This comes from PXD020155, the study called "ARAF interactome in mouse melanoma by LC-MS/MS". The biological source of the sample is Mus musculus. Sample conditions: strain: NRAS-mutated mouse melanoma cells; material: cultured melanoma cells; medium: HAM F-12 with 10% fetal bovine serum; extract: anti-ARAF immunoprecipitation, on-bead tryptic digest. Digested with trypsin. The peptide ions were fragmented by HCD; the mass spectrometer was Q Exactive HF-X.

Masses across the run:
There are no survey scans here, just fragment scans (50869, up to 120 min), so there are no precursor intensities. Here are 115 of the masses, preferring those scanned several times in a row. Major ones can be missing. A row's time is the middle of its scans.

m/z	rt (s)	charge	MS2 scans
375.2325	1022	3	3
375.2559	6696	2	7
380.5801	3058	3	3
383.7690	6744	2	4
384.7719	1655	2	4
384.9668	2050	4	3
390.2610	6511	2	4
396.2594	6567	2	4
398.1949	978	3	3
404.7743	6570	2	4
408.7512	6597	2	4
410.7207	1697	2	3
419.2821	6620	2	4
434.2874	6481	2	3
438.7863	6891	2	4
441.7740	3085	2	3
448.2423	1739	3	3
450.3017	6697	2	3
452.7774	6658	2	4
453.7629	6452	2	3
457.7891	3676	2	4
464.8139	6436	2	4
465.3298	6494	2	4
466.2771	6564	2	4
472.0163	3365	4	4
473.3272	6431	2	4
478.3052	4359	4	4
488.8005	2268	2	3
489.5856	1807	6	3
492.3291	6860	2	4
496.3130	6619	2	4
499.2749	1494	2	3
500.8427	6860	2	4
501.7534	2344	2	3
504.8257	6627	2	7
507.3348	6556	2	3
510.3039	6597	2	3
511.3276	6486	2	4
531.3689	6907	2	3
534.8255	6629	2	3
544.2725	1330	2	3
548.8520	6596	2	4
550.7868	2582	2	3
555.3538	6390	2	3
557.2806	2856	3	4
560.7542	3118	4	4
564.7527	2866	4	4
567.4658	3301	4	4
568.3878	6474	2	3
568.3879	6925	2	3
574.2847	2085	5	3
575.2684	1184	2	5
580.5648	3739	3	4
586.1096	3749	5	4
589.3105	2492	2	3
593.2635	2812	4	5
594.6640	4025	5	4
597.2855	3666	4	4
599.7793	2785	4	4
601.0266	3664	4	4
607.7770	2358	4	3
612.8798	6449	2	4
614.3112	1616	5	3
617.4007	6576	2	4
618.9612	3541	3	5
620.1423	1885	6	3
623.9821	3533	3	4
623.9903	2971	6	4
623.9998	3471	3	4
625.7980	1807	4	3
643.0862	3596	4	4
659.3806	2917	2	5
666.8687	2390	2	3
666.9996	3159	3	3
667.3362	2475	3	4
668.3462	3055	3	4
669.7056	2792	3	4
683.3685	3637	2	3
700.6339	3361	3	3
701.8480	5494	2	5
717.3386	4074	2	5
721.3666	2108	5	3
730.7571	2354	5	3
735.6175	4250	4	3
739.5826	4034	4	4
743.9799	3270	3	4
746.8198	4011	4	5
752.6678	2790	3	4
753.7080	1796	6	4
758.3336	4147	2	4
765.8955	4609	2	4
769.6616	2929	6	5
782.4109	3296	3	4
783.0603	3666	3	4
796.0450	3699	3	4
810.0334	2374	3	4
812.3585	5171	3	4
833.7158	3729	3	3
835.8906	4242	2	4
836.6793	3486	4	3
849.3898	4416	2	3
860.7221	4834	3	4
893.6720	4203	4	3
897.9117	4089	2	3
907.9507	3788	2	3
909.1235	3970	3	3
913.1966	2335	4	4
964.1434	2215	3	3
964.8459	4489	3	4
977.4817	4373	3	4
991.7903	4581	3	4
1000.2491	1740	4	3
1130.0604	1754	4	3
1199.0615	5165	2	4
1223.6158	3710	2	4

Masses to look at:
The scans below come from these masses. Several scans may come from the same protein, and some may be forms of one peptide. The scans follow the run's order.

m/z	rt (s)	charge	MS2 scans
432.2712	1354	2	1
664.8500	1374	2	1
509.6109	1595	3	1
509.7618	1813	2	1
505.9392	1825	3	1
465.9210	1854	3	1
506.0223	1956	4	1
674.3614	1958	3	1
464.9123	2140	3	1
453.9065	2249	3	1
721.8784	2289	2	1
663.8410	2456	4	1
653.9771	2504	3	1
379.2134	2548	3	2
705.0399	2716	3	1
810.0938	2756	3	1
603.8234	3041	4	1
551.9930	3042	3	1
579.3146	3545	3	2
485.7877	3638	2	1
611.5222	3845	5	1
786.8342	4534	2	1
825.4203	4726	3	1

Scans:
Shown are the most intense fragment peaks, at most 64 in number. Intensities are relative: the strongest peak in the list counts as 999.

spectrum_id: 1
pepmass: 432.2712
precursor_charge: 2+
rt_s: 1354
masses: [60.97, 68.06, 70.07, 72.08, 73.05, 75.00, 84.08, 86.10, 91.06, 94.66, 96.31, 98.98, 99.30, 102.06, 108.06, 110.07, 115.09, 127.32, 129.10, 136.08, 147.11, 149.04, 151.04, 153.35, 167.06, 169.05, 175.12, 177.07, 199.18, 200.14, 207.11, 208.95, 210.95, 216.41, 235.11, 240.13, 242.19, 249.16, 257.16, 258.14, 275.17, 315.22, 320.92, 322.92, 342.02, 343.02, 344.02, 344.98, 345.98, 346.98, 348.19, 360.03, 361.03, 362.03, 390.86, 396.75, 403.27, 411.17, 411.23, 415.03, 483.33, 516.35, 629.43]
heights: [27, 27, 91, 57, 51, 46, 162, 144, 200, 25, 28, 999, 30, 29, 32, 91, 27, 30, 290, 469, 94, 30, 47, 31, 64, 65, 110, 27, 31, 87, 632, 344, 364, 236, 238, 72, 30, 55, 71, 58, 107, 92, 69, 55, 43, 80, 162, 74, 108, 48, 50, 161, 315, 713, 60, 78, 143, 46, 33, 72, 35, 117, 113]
Possible sequences:
1) AYLIKQK (prob. 99%)
What each peak is:
84.08: immonium K-17
86.10: immonium L/I
129.10: y1-18
136.08: immonium Y
147.11: y1
207.11: a2
235.11: b2
257.16: y2-18
258.14: y2-17
275.17: y2
315.22: y5^2+
348.19: b3
396.75: y6^2+
403.27: y3
483.33: internal-LIKQ
516.35: y4
629.43: y5

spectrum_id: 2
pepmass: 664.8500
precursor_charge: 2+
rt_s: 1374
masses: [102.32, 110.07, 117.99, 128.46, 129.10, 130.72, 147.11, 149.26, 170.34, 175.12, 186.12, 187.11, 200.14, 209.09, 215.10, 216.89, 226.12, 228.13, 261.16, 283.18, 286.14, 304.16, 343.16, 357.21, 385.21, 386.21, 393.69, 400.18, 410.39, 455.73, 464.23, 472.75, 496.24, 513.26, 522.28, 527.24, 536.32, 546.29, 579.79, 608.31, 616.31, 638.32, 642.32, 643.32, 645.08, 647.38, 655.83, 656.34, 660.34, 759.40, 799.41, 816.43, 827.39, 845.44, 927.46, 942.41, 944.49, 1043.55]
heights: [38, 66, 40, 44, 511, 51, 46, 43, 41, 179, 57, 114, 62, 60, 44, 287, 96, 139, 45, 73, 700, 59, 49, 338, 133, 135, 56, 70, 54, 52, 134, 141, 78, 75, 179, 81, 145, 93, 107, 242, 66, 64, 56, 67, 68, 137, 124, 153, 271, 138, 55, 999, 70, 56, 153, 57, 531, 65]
Possible sequences:
1) LGDVQGVNNKER (prob. 99%)
What each peak is:
175.12: y1
187.11: internal-DV-28
200.14: internal-VQ-28
215.10: internal-DV
228.13: internal-VQ
286.14: b3
304.16: y2
343.16: internal-DVQ
357.21: a4
385.21: b4
400.18: internal-GDVQ
464.23: y8-17^2+
472.75: y8^2+
496.24: b5-17
513.26: b5
522.28: y9^2+
579.79: y10^2+
608.31: y11^2+
642.32: y5-18
656.34: precursor-17^2+
660.34: y5
759.40: y6
799.41: y7-17
816.43: y7
927.46: y8-17
944.49: y8
1043.55: y9

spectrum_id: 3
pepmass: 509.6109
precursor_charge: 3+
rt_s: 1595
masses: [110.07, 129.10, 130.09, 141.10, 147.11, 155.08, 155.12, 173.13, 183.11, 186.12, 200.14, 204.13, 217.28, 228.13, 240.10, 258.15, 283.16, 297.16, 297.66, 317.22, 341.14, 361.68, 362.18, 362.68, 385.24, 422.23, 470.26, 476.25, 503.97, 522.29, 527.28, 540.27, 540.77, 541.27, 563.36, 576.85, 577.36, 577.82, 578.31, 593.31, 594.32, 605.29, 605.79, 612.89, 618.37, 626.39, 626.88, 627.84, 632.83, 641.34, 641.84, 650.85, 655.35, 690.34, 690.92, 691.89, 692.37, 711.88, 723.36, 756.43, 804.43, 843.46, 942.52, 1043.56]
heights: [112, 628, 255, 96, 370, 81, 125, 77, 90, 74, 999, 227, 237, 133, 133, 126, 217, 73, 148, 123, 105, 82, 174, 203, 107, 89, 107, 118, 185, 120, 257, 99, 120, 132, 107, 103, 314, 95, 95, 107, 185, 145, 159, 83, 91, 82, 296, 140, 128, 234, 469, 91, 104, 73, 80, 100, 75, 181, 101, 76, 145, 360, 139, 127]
Possible sequences:
1) NIQQTVSTKGPPEK (prob. 99%)
What each peak is:
129.10: y1-18
130.09: y1-17
147.11: y1
200.14: a2
228.13: b2
258.15: y2-18
422.23: y8^2+
470.26: y4
522.29: y10^2+
527.28: y5
577.82: b11^2+
641.34: y12-18^2+
641.84: y12-17^2+
756.43: y7
843.46: y8
942.52: y9
1043.56: y10

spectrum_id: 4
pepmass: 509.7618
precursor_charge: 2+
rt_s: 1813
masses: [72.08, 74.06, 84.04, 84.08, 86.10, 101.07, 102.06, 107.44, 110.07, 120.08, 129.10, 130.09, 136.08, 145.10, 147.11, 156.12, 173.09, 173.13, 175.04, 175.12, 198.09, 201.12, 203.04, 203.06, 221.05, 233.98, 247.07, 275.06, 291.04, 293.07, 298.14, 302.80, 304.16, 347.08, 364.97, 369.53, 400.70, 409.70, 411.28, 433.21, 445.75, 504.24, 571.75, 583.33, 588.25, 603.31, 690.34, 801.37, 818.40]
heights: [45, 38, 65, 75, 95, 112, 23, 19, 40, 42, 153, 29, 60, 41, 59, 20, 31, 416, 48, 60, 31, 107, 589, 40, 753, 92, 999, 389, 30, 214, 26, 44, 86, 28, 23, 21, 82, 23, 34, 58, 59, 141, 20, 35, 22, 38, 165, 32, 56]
Possible sequences:
1) SLQSVAEER (prob. 99%)
What each peak is:
72.08: immonium V
84.04: immonium E-18
86.10: immonium L/I
101.07: immonium Q
102.06: immonium E
173.13: a2
175.12: y1
201.12: b2
304.16: y2
400.70: y7-18^2+
409.70: y7^2+
433.21: y3
504.24: y4
603.31: y5
690.34: y6
801.37: y7-17
818.40: y7

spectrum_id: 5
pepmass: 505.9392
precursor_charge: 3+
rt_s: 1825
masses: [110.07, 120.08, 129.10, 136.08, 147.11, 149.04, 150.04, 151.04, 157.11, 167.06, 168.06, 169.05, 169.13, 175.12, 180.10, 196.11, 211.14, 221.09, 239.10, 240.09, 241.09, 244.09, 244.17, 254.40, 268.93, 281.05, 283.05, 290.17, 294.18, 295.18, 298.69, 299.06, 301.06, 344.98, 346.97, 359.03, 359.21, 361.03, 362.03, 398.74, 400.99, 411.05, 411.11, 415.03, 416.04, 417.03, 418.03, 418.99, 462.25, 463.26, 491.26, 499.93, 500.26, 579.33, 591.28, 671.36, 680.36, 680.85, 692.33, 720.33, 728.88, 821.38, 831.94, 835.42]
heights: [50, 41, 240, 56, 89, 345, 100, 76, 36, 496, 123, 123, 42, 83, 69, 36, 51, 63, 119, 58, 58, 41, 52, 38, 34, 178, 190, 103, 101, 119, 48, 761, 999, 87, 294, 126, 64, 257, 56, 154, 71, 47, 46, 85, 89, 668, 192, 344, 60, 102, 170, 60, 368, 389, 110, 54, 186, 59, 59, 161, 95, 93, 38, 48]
Possible sequences:
1) RGTFEETVPRAPR (prob. 99%)
What each peak is:
120.08: immonium F
157.11: y1-18
175.12: y1
290.17: y5-17^2+
298.69: y5^2+
398.74: y7^2+
462.25: b4
463.26: y8^2+
499.93: precursor-18^3+
500.26: precursor-17^3+
579.33: y5-17
591.28: b5
671.36: b12^2+
680.36: y12^2+
692.33: a6
720.33: b6
821.38: b7

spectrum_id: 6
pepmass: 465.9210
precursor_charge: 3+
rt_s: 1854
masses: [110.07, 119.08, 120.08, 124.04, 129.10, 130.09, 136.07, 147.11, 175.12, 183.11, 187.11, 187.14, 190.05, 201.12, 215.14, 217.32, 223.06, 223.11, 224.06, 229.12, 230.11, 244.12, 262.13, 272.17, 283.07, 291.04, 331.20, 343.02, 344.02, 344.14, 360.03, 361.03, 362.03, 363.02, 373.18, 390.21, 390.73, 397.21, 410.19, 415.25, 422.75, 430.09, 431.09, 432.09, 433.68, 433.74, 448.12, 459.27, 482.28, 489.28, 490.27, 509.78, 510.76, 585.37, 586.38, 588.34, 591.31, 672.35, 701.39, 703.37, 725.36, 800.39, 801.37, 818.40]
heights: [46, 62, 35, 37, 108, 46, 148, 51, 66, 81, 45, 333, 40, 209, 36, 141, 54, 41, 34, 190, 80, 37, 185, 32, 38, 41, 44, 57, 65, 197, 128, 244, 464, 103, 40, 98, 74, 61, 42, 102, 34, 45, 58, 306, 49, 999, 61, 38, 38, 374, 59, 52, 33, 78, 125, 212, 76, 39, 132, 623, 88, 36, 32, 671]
Possible sequences:
1) TIYSSSNLKAPSK (prob. 90%)
What each peak is:
129.10: y1-18
130.09: y1-17
136.07: immonium Y
147.11: y1
187.14: a2
215.14: b2
331.20: y3
422.75: y8^2+
509.78: y10^2+
591.31: y11^2+

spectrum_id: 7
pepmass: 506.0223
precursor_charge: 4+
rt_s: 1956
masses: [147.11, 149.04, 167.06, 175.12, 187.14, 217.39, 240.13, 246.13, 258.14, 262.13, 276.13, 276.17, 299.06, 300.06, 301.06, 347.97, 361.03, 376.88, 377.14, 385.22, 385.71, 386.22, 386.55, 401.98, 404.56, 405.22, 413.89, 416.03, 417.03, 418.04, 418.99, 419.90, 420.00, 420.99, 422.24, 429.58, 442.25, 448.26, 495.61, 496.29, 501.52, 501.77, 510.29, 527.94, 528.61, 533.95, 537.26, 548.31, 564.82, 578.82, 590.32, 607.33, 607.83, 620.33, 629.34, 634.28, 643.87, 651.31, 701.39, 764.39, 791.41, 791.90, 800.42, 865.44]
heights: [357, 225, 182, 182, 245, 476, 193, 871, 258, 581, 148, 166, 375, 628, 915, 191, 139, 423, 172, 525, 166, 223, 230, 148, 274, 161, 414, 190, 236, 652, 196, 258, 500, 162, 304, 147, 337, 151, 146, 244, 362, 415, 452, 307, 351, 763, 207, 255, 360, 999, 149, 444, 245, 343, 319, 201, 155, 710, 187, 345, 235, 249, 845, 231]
Possible sequences:
1) VEIRRDHLHTLNDFQK (prob. 99%)
What each peak is:
147.11: y1
258.14: y2-17
276.13: internal-FQ
377.14: internal-NDF
385.22: b6^2+
386.22: b9^3+
386.55: b9^3+ M+1
419.90: b10^3+
422.24: y3
495.61: b12^3+
501.52: precursor-18^4+
501.77: precursor-17^4+
510.29: b8^2+
533.95: b13^3+
537.26: y4
578.82: b9^2+
620.33: b10-18^2+
629.34: b10^2+
634.28: y5-17
651.31: y5
764.39: y6
791.41: b13-18^2+
791.90: b13-17^2+
800.42: b13^2+
865.44: y7

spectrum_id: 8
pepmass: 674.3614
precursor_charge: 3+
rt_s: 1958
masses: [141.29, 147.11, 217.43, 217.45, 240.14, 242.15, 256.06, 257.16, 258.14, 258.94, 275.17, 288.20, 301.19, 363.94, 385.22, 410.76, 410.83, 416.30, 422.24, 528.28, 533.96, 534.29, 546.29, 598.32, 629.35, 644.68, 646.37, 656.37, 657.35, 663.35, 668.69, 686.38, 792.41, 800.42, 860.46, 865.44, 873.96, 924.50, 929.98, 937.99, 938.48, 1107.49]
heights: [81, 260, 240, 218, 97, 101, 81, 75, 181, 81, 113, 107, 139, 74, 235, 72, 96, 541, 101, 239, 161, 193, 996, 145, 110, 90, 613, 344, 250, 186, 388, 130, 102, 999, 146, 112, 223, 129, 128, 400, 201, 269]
Same neutral mass as scan 7, at another charge and at about the same time. Shared peaks include that scan's b6^2+, b10^2+, b13^2+, y1, y3 and y7.
Possible sequences:
1) VEIRRDHLHTLNDFQK (prob. 90%)
What each peak is:
147.11: y1
257.16: y2-18
258.14: y2-17
275.17: y2
385.22: b6^2+
422.24: y3
598.32: y14^3+
629.35: b10^2+
668.69: precursor-17^3+
800.42: b13^2+
865.44: y7
873.96: b14^2+
937.99: b15^2+

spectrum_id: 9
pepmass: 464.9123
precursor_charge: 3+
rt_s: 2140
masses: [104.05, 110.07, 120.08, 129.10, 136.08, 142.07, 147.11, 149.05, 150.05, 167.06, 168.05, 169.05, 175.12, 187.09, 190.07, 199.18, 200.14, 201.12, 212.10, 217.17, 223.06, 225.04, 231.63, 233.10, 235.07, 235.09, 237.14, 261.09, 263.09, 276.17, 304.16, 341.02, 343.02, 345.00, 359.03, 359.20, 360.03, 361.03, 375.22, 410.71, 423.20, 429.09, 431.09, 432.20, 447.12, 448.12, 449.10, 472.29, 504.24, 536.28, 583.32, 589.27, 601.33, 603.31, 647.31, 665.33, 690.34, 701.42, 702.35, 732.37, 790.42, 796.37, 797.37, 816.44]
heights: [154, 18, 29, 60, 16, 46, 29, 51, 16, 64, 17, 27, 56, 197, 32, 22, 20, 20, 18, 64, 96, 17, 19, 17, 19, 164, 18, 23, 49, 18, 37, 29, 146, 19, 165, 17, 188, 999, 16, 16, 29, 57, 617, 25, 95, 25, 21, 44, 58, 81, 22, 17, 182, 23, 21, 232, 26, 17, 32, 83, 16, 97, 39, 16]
Relative to scan 4, this peptide measures about 374.21 Da heavier. The peaks in common include that scan's y1, y2, y4, y5 and y6.
Possible sequences:
1) FARSLQSVAEER (prob. 90%)
What each peak is:
120.08: immonium F
175.12: y1
304.16: y2
504.24: y4
536.28: b10-18^2+
603.31: y5
690.34: y6
790.42: b7

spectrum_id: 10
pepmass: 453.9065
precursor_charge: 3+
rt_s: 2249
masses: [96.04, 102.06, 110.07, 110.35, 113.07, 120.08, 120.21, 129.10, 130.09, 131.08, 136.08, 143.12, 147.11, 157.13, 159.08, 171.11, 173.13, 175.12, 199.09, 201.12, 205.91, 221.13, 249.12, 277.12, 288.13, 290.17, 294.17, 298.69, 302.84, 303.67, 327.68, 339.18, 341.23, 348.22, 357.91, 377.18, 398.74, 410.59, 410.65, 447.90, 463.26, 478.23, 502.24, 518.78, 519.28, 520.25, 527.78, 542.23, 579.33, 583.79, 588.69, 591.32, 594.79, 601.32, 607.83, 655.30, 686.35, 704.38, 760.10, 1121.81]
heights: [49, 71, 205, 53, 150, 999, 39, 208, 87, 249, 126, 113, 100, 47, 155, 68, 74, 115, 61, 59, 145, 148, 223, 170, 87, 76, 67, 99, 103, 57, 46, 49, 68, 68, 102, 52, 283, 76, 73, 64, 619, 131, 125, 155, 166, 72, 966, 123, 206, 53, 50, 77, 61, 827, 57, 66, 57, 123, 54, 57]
Against scan 5, the neutral mass is about 156.10 Da lighter. The peaks in common include that scan's y1, y5^2+, y7^2+ and y8^2+.
Possible sequences:
1) GTFEETVPRAPR (prob. 99%)
What each peak is:
102.06: immonium E
120.08: immonium F
131.08: a2
159.08: b2
173.13: internal-TV-28
175.12: y1
201.12: internal-TV
221.13: internal-TF-28
249.12: internal-TF
277.12: internal-FE
288.13: b3-18
290.17: y5-17^2+
298.69: y5^2+
348.22: y6^2+
398.74: y7^2+
447.90: precursor-18^3+
463.26: y8^2+
518.78: y9-18^2+
519.28: y9-17^2+
527.78: y9^2+
579.33: y5-17
601.32: y10^2+

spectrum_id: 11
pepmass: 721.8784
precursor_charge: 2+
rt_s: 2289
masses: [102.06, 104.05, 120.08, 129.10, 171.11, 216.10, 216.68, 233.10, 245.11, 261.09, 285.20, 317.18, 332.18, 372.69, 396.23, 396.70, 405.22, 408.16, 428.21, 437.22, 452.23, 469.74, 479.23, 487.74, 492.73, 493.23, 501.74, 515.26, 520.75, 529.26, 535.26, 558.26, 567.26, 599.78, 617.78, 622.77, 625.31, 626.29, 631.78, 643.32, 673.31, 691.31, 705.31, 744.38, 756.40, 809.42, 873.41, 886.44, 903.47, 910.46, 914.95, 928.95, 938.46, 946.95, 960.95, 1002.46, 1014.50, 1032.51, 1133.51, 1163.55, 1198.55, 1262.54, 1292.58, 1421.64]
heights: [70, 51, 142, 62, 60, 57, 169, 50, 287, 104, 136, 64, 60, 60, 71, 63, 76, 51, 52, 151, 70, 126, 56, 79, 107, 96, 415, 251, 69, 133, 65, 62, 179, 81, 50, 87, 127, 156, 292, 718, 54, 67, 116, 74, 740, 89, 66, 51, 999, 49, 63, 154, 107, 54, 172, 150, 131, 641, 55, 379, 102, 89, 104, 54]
Possible sequences:
1) GLATANGKPEPTSIS (prob. 60%)
What each peak is:
102.06: immonium E
171.11: b2
396.23: b5-18
515.26: y10^2+
Probable second peptide in the scan: RKPM(ox)SQEEMEFIQRGGPE/3 at m/z 722.34, with y2 245.11, b2 285.20, y6 643.32, b6 744.38, y7 756.40, y8 903.47, b8 1002.46, y9 1032.51, b9 1133.51, y10 1163.55, b10 1262.54, y12 1421.64

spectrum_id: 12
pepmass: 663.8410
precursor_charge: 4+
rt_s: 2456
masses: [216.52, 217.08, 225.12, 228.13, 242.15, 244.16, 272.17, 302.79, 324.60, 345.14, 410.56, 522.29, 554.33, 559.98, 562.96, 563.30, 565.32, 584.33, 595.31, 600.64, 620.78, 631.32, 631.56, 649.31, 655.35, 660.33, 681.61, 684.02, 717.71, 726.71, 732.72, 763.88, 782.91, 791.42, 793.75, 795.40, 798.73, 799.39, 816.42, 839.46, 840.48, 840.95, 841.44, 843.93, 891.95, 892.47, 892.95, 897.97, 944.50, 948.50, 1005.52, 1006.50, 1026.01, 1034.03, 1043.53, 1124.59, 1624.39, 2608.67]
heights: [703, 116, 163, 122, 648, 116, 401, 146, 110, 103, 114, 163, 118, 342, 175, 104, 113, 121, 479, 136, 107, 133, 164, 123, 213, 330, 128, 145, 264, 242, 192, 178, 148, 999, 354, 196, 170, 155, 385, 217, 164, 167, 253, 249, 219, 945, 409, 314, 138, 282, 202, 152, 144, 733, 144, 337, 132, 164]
Compared with scan 2, the neutral mass is about 1323.65 Da heavier. The peaks in common include that scan's y5, y7, y8, y9 and y9^2+.
Possible sequences:
1) IQTDQGNTNVPRLGDVQGVNNKER (prob. 90%)
What each peak is:
225.12: b2-17
242.15: b2
345.14: internal-QTD
522.29: y9^2+
660.33: y5
782.91: y14-17^2+
791.42: y14^2+
799.39: y7-17
816.42: y7
840.95: y15^2+
897.97: y16^2+
944.50: y8
948.50: y17^2+
1005.52: y18^2+
1034.03: y19^2+
1043.53: y9

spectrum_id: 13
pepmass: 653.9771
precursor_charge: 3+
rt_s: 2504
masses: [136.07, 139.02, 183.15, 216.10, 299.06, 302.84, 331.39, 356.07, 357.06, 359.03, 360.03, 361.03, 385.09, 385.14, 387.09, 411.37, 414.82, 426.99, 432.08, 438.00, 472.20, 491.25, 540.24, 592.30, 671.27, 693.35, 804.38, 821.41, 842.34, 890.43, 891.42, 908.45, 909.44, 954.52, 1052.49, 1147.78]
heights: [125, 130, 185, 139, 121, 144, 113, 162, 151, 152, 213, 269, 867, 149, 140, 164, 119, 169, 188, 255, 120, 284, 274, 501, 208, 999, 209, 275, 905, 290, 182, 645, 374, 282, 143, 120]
Possible sequences:
1) DSSHLMNGPISQTTSQTR (prob. 90%)
What each peak is:
216.10: internal-SQ
491.25: y4
540.24: b5
592.30: y5
671.27: b6
693.35: y6
804.38: y7-17
821.41: y7
842.34: b8
890.43: y8-18
891.42: y8-17
908.45: y8
1052.49: b10

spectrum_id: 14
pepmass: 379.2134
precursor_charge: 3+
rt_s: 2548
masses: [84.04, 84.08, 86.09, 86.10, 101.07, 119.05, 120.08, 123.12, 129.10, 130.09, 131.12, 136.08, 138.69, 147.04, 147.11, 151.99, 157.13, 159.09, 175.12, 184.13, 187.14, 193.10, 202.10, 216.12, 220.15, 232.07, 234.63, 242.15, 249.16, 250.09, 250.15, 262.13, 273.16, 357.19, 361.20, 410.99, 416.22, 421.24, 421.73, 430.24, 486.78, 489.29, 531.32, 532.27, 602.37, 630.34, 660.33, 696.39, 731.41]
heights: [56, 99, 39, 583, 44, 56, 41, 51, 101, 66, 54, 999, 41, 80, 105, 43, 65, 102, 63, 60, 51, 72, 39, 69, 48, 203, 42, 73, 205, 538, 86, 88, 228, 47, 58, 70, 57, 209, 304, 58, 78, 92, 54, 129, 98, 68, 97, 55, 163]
Possible sequences:
1) YIQELWRK (prob. 99%)
What each peak is:
84.04: immonium E-18
84.08: immonium K-17
86.10: immonium L/I
101.07: immonium Q
129.10: y1-18
130.09: y1-17
136.08: immonium Y
147.11: y1
159.09: immonium W
242.15: internal-IQ
249.16: a2
421.24: y6-18^2+
421.73: y6-17^2+
430.24: y6^2+
486.78: y7^2+
489.29: y3
602.37: y4
731.41: y5

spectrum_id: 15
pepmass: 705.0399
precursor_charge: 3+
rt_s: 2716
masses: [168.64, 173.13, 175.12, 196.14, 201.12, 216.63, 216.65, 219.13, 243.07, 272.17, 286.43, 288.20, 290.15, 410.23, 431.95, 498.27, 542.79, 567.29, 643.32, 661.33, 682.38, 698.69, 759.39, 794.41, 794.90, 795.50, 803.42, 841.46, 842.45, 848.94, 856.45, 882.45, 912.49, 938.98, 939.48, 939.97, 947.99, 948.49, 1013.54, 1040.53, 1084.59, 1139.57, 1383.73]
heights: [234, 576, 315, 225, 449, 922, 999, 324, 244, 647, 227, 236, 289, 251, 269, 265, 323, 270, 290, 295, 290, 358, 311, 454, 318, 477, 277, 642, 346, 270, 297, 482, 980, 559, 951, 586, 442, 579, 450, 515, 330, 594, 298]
Possible sequences:
1) AAFPQRGLATANGKPEPTSIS (prob. 90%)
What each peak is:
201.12: y2-18
219.13: y2
290.15: b3
498.27: b10-18^2+
542.79: b11^2+
841.46: b8
912.49: b9
938.98: b19-18^2+
939.48: b19-17^2+
947.99: b19^2+
1013.54: b10
1084.59: b11
1383.73: b14

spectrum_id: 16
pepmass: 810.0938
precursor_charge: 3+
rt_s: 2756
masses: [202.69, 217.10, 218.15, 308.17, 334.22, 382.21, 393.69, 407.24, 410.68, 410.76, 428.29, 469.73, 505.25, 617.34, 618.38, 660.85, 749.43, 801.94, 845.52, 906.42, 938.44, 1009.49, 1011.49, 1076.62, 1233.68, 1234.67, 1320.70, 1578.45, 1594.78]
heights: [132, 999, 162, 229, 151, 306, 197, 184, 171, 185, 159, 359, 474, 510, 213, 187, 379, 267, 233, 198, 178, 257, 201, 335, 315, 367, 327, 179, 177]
Possible sequences:
1) LGHVVM(ox)GNNAVSPYQQVIEKTK (prob. 90%)
What each peak is:
308.17: b3
407.24: b4
469.73: b9^2+
505.25: b10^2+
617.34: y10^2+
618.38: y5
660.85: y11^2+
845.52: y7
938.44: b9
1009.49: b10
1233.68: y10
1320.70: y11

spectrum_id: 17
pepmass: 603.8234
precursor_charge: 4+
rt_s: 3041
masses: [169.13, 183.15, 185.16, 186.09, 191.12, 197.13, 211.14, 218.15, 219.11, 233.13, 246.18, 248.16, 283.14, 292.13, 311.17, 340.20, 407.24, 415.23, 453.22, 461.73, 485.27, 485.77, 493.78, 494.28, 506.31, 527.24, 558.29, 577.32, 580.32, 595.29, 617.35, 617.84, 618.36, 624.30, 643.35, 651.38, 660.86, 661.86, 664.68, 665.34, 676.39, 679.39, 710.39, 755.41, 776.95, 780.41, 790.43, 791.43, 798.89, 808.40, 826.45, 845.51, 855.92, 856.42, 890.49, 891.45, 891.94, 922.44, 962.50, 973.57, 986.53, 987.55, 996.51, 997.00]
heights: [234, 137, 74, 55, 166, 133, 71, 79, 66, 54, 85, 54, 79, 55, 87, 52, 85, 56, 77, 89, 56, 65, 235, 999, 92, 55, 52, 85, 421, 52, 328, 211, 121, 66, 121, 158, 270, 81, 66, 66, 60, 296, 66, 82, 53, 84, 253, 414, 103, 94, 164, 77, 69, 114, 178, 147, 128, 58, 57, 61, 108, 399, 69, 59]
Compared with scan 16, the neutral mass is about 16.00 Da lighter. Recurring here: that scan's b4, y7, y10^2+ and y11^2+. Shifted by that mass, divided by the ion's charge: scan 16's b9 to 922.44, b9^2+ to 461.73.
Possible sequences:
1) LGHVVMGNNAVSPYQQVIEKTK (prob. 90%)
What each peak is:
248.16: y2
407.24: b4
453.22: b9-17^2+
461.73: b9^2+
506.31: b5
617.35: y10^2+
660.86: y11^2+
710.39: y12^2+
808.40: b8
845.51: y7
922.44: b9
973.57: y8

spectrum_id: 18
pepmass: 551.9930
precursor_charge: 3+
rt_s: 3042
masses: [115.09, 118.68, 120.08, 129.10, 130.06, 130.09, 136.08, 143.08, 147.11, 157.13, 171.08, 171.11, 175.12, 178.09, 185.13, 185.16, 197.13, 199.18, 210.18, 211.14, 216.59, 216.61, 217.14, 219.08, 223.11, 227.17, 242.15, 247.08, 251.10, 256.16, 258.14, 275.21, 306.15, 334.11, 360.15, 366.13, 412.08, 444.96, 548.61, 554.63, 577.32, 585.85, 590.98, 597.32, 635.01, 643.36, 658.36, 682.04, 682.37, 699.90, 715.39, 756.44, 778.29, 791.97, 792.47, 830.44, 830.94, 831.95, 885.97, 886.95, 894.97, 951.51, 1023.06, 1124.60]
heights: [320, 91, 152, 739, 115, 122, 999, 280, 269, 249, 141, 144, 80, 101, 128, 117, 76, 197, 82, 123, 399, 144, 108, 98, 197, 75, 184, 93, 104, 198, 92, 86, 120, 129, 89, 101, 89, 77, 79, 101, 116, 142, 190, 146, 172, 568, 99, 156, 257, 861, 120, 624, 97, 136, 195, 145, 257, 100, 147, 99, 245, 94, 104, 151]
Possible sequences:
1) AALLDQIREGAQLKK (prob. 99%)
What each peak is:
115.09: a2
129.10: y1-18
130.09: y1-17
143.08: b2
147.11: y1
256.16: b3
275.21: y2
585.85: y10^2+
643.36: y11^2+
699.90: y12^2+
756.44: y13^2+
791.97: y14^2+
792.47: y14^2+ M+1

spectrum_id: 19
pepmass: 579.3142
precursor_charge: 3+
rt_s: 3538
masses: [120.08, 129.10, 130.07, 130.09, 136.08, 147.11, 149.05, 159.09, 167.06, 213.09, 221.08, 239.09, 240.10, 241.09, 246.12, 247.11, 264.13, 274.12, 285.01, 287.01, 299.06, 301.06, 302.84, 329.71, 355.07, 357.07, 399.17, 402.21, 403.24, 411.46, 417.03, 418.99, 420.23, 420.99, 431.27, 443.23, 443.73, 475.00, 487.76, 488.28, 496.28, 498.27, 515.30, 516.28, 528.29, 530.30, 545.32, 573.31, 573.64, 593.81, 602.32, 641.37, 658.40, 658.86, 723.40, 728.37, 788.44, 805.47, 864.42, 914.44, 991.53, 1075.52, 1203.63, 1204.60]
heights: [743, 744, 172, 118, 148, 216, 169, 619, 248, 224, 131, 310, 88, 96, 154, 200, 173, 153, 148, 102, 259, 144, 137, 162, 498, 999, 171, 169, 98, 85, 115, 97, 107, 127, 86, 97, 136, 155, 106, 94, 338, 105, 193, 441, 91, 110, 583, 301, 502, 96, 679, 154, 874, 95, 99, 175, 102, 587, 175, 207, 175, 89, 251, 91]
Possible sequences:
1) QYKIPDWFLNRQK (prob. 99%)
What each peak is:
120.08: immonium F
129.10: y1-18
130.09: y1-17
136.08: immonium Y
147.11: y1
159.09: immonium W
213.09: internal-PD
264.13: a2
274.12: b2-18
329.71: y5^2+
399.17: internal-PDW
402.21: b3-18
403.24: y6^2+
420.23: b3
431.27: y3
487.76: y7-17^2+
496.28: y7^2+
515.30: b4-18
516.28: b4-17
528.29: y4-17
545.32: y4
573.31: precursor-18^3+
573.64: precursor-17^3+
593.81: y9-17^2+
602.32: y9^2+
641.37: y5-17
658.40: y5
658.86: y10^2+
728.37: b6-17
788.44: y6-17
805.47: y6
914.44: b7-17
991.53: y7
1203.63: y9

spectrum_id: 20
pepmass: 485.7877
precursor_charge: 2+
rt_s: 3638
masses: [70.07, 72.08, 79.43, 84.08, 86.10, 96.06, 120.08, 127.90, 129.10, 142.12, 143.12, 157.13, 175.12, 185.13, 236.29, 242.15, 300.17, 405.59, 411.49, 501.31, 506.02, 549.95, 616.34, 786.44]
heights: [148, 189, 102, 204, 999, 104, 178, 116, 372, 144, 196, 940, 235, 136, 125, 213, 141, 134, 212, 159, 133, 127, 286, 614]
Possible sequences:
1) ALGIDNVLR (prob. 99%)
What each peak is:
72.08: immonium V
86.10: immonium L/I
157.13: a2
175.12: y1
185.13: b2
242.15: b3
501.31: y4
616.34: y5
786.44: y7

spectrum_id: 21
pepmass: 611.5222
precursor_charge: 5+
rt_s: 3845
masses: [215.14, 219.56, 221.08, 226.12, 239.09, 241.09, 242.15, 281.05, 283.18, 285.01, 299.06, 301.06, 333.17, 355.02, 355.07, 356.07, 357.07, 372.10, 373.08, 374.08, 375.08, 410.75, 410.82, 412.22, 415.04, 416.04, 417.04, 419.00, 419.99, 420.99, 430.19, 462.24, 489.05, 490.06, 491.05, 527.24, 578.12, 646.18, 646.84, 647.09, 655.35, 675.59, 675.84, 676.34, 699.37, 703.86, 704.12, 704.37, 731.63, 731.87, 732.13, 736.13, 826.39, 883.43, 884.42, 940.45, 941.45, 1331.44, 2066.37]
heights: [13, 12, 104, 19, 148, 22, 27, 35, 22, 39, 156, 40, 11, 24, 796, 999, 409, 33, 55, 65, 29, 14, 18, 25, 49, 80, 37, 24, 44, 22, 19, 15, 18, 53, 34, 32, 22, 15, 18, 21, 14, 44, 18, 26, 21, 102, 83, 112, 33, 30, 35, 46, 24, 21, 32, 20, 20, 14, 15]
Possible sequences: not identified

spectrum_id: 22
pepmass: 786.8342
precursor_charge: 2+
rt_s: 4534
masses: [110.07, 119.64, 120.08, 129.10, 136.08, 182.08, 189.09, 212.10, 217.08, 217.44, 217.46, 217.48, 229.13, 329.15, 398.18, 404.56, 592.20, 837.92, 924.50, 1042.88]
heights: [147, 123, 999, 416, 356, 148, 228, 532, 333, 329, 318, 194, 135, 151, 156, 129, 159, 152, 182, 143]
Possible sequences:
1) SEAPNWATQDSGFY (prob. 60%)
What each peak is:
120.08: immonium F
136.08: immonium Y
182.08: y1
189.09: a2
212.10: internal-PN
217.08: b2
329.15: y2
398.18: internal-PNW

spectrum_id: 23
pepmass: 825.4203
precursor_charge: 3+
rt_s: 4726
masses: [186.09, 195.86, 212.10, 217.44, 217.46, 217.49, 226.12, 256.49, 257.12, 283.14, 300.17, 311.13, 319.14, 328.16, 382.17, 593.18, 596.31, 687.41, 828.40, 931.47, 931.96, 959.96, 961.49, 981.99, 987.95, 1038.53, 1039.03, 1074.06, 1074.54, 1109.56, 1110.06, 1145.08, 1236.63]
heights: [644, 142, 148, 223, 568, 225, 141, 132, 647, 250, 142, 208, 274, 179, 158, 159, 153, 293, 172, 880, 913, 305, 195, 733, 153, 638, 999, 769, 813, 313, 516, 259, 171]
Possible sequences:
1) ANAAALTPEQRDWTFDLLTGQR (prob. 90%)
What each peak is:
186.09: b2
257.12: b3
300.17: a4
311.13: b4-17
328.16: b4
382.17: b5-17
596.31: b7-17
687.41: y6
828.40: b15-17^2+
931.47: y15^2+
981.99: y16^2+
1038.53: y17^2+
1039.03: y17^2+ M+1
1074.06: y18^2+
1109.56: y19^2+
1110.06: y19^2+ M+1
1145.08: y20^2+
1236.63: y10

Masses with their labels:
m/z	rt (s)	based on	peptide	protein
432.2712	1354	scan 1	AYLIKQK	gag-pol
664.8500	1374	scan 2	LGDVQGVNNKER	gag-pol
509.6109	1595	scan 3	NIQQTVSTKGPPEK	Med6
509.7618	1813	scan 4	SLQSVAEER	Rpl15
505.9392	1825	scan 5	RGTFEETVPRAPR	gag-pol
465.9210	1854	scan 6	TIYSSSNLKAPSK	Rbm27
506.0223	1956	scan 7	VEIRRDHLHTLNDFQK	gag-pol
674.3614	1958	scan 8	VEIRRDHLHTLNDFQK	gag-pol
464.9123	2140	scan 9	FARSLQSVAEER	Rpl15
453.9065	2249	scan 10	GTFEETVPRAPR	gag-pol
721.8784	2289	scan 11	GLATANGKPEPTSIS (uncertain)	Kansl2, if the peptide is right
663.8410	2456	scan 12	IQTDQGNTNVPRLGDVQGVNNKER	gag-pol
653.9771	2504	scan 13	DSSHLMNGPISQTTSQTR	Larp4b
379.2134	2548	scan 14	YIQELWRK	Rpl15
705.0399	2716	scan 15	AAFPQRGLATANGKPEPTSIS	Kansl2
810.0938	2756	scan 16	LGHVVM(ox)GNNAVSPYQQVIEKTK	Eif3e
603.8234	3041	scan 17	LGHVVMGNNAVSPYQQVIEKTK	Eif3e
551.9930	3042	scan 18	AALLDQIREGAQLKK	Wasl
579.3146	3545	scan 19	QYKIPDWFLNRQK	Rps18
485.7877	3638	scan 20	ALGIDNVLR	Dhx35
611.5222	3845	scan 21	unknown	-
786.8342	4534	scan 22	SEAPNWATQDSGFY (uncertain)	Eif3e, if the peptide is right
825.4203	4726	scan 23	ANAAALTPEQRDWTFDLLTGQR	gag-pol

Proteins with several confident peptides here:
- Scans 1, 2, 5, 7, 8, 10, 12 and 23: 7 peptides of Putative gag-pol protein (gag-pol, Q1W5W7). These scans cover residues 292-313, 422-437, 926-945 and 1027-1050 of its 1067 residues.
- Scans 4, 9 and 14: 3 peptides of Large ribosomal subunit protein eL15 (Rpl15, Q9CZM2). These scans cover residues 6-13 and 94-105 of its 204 residues.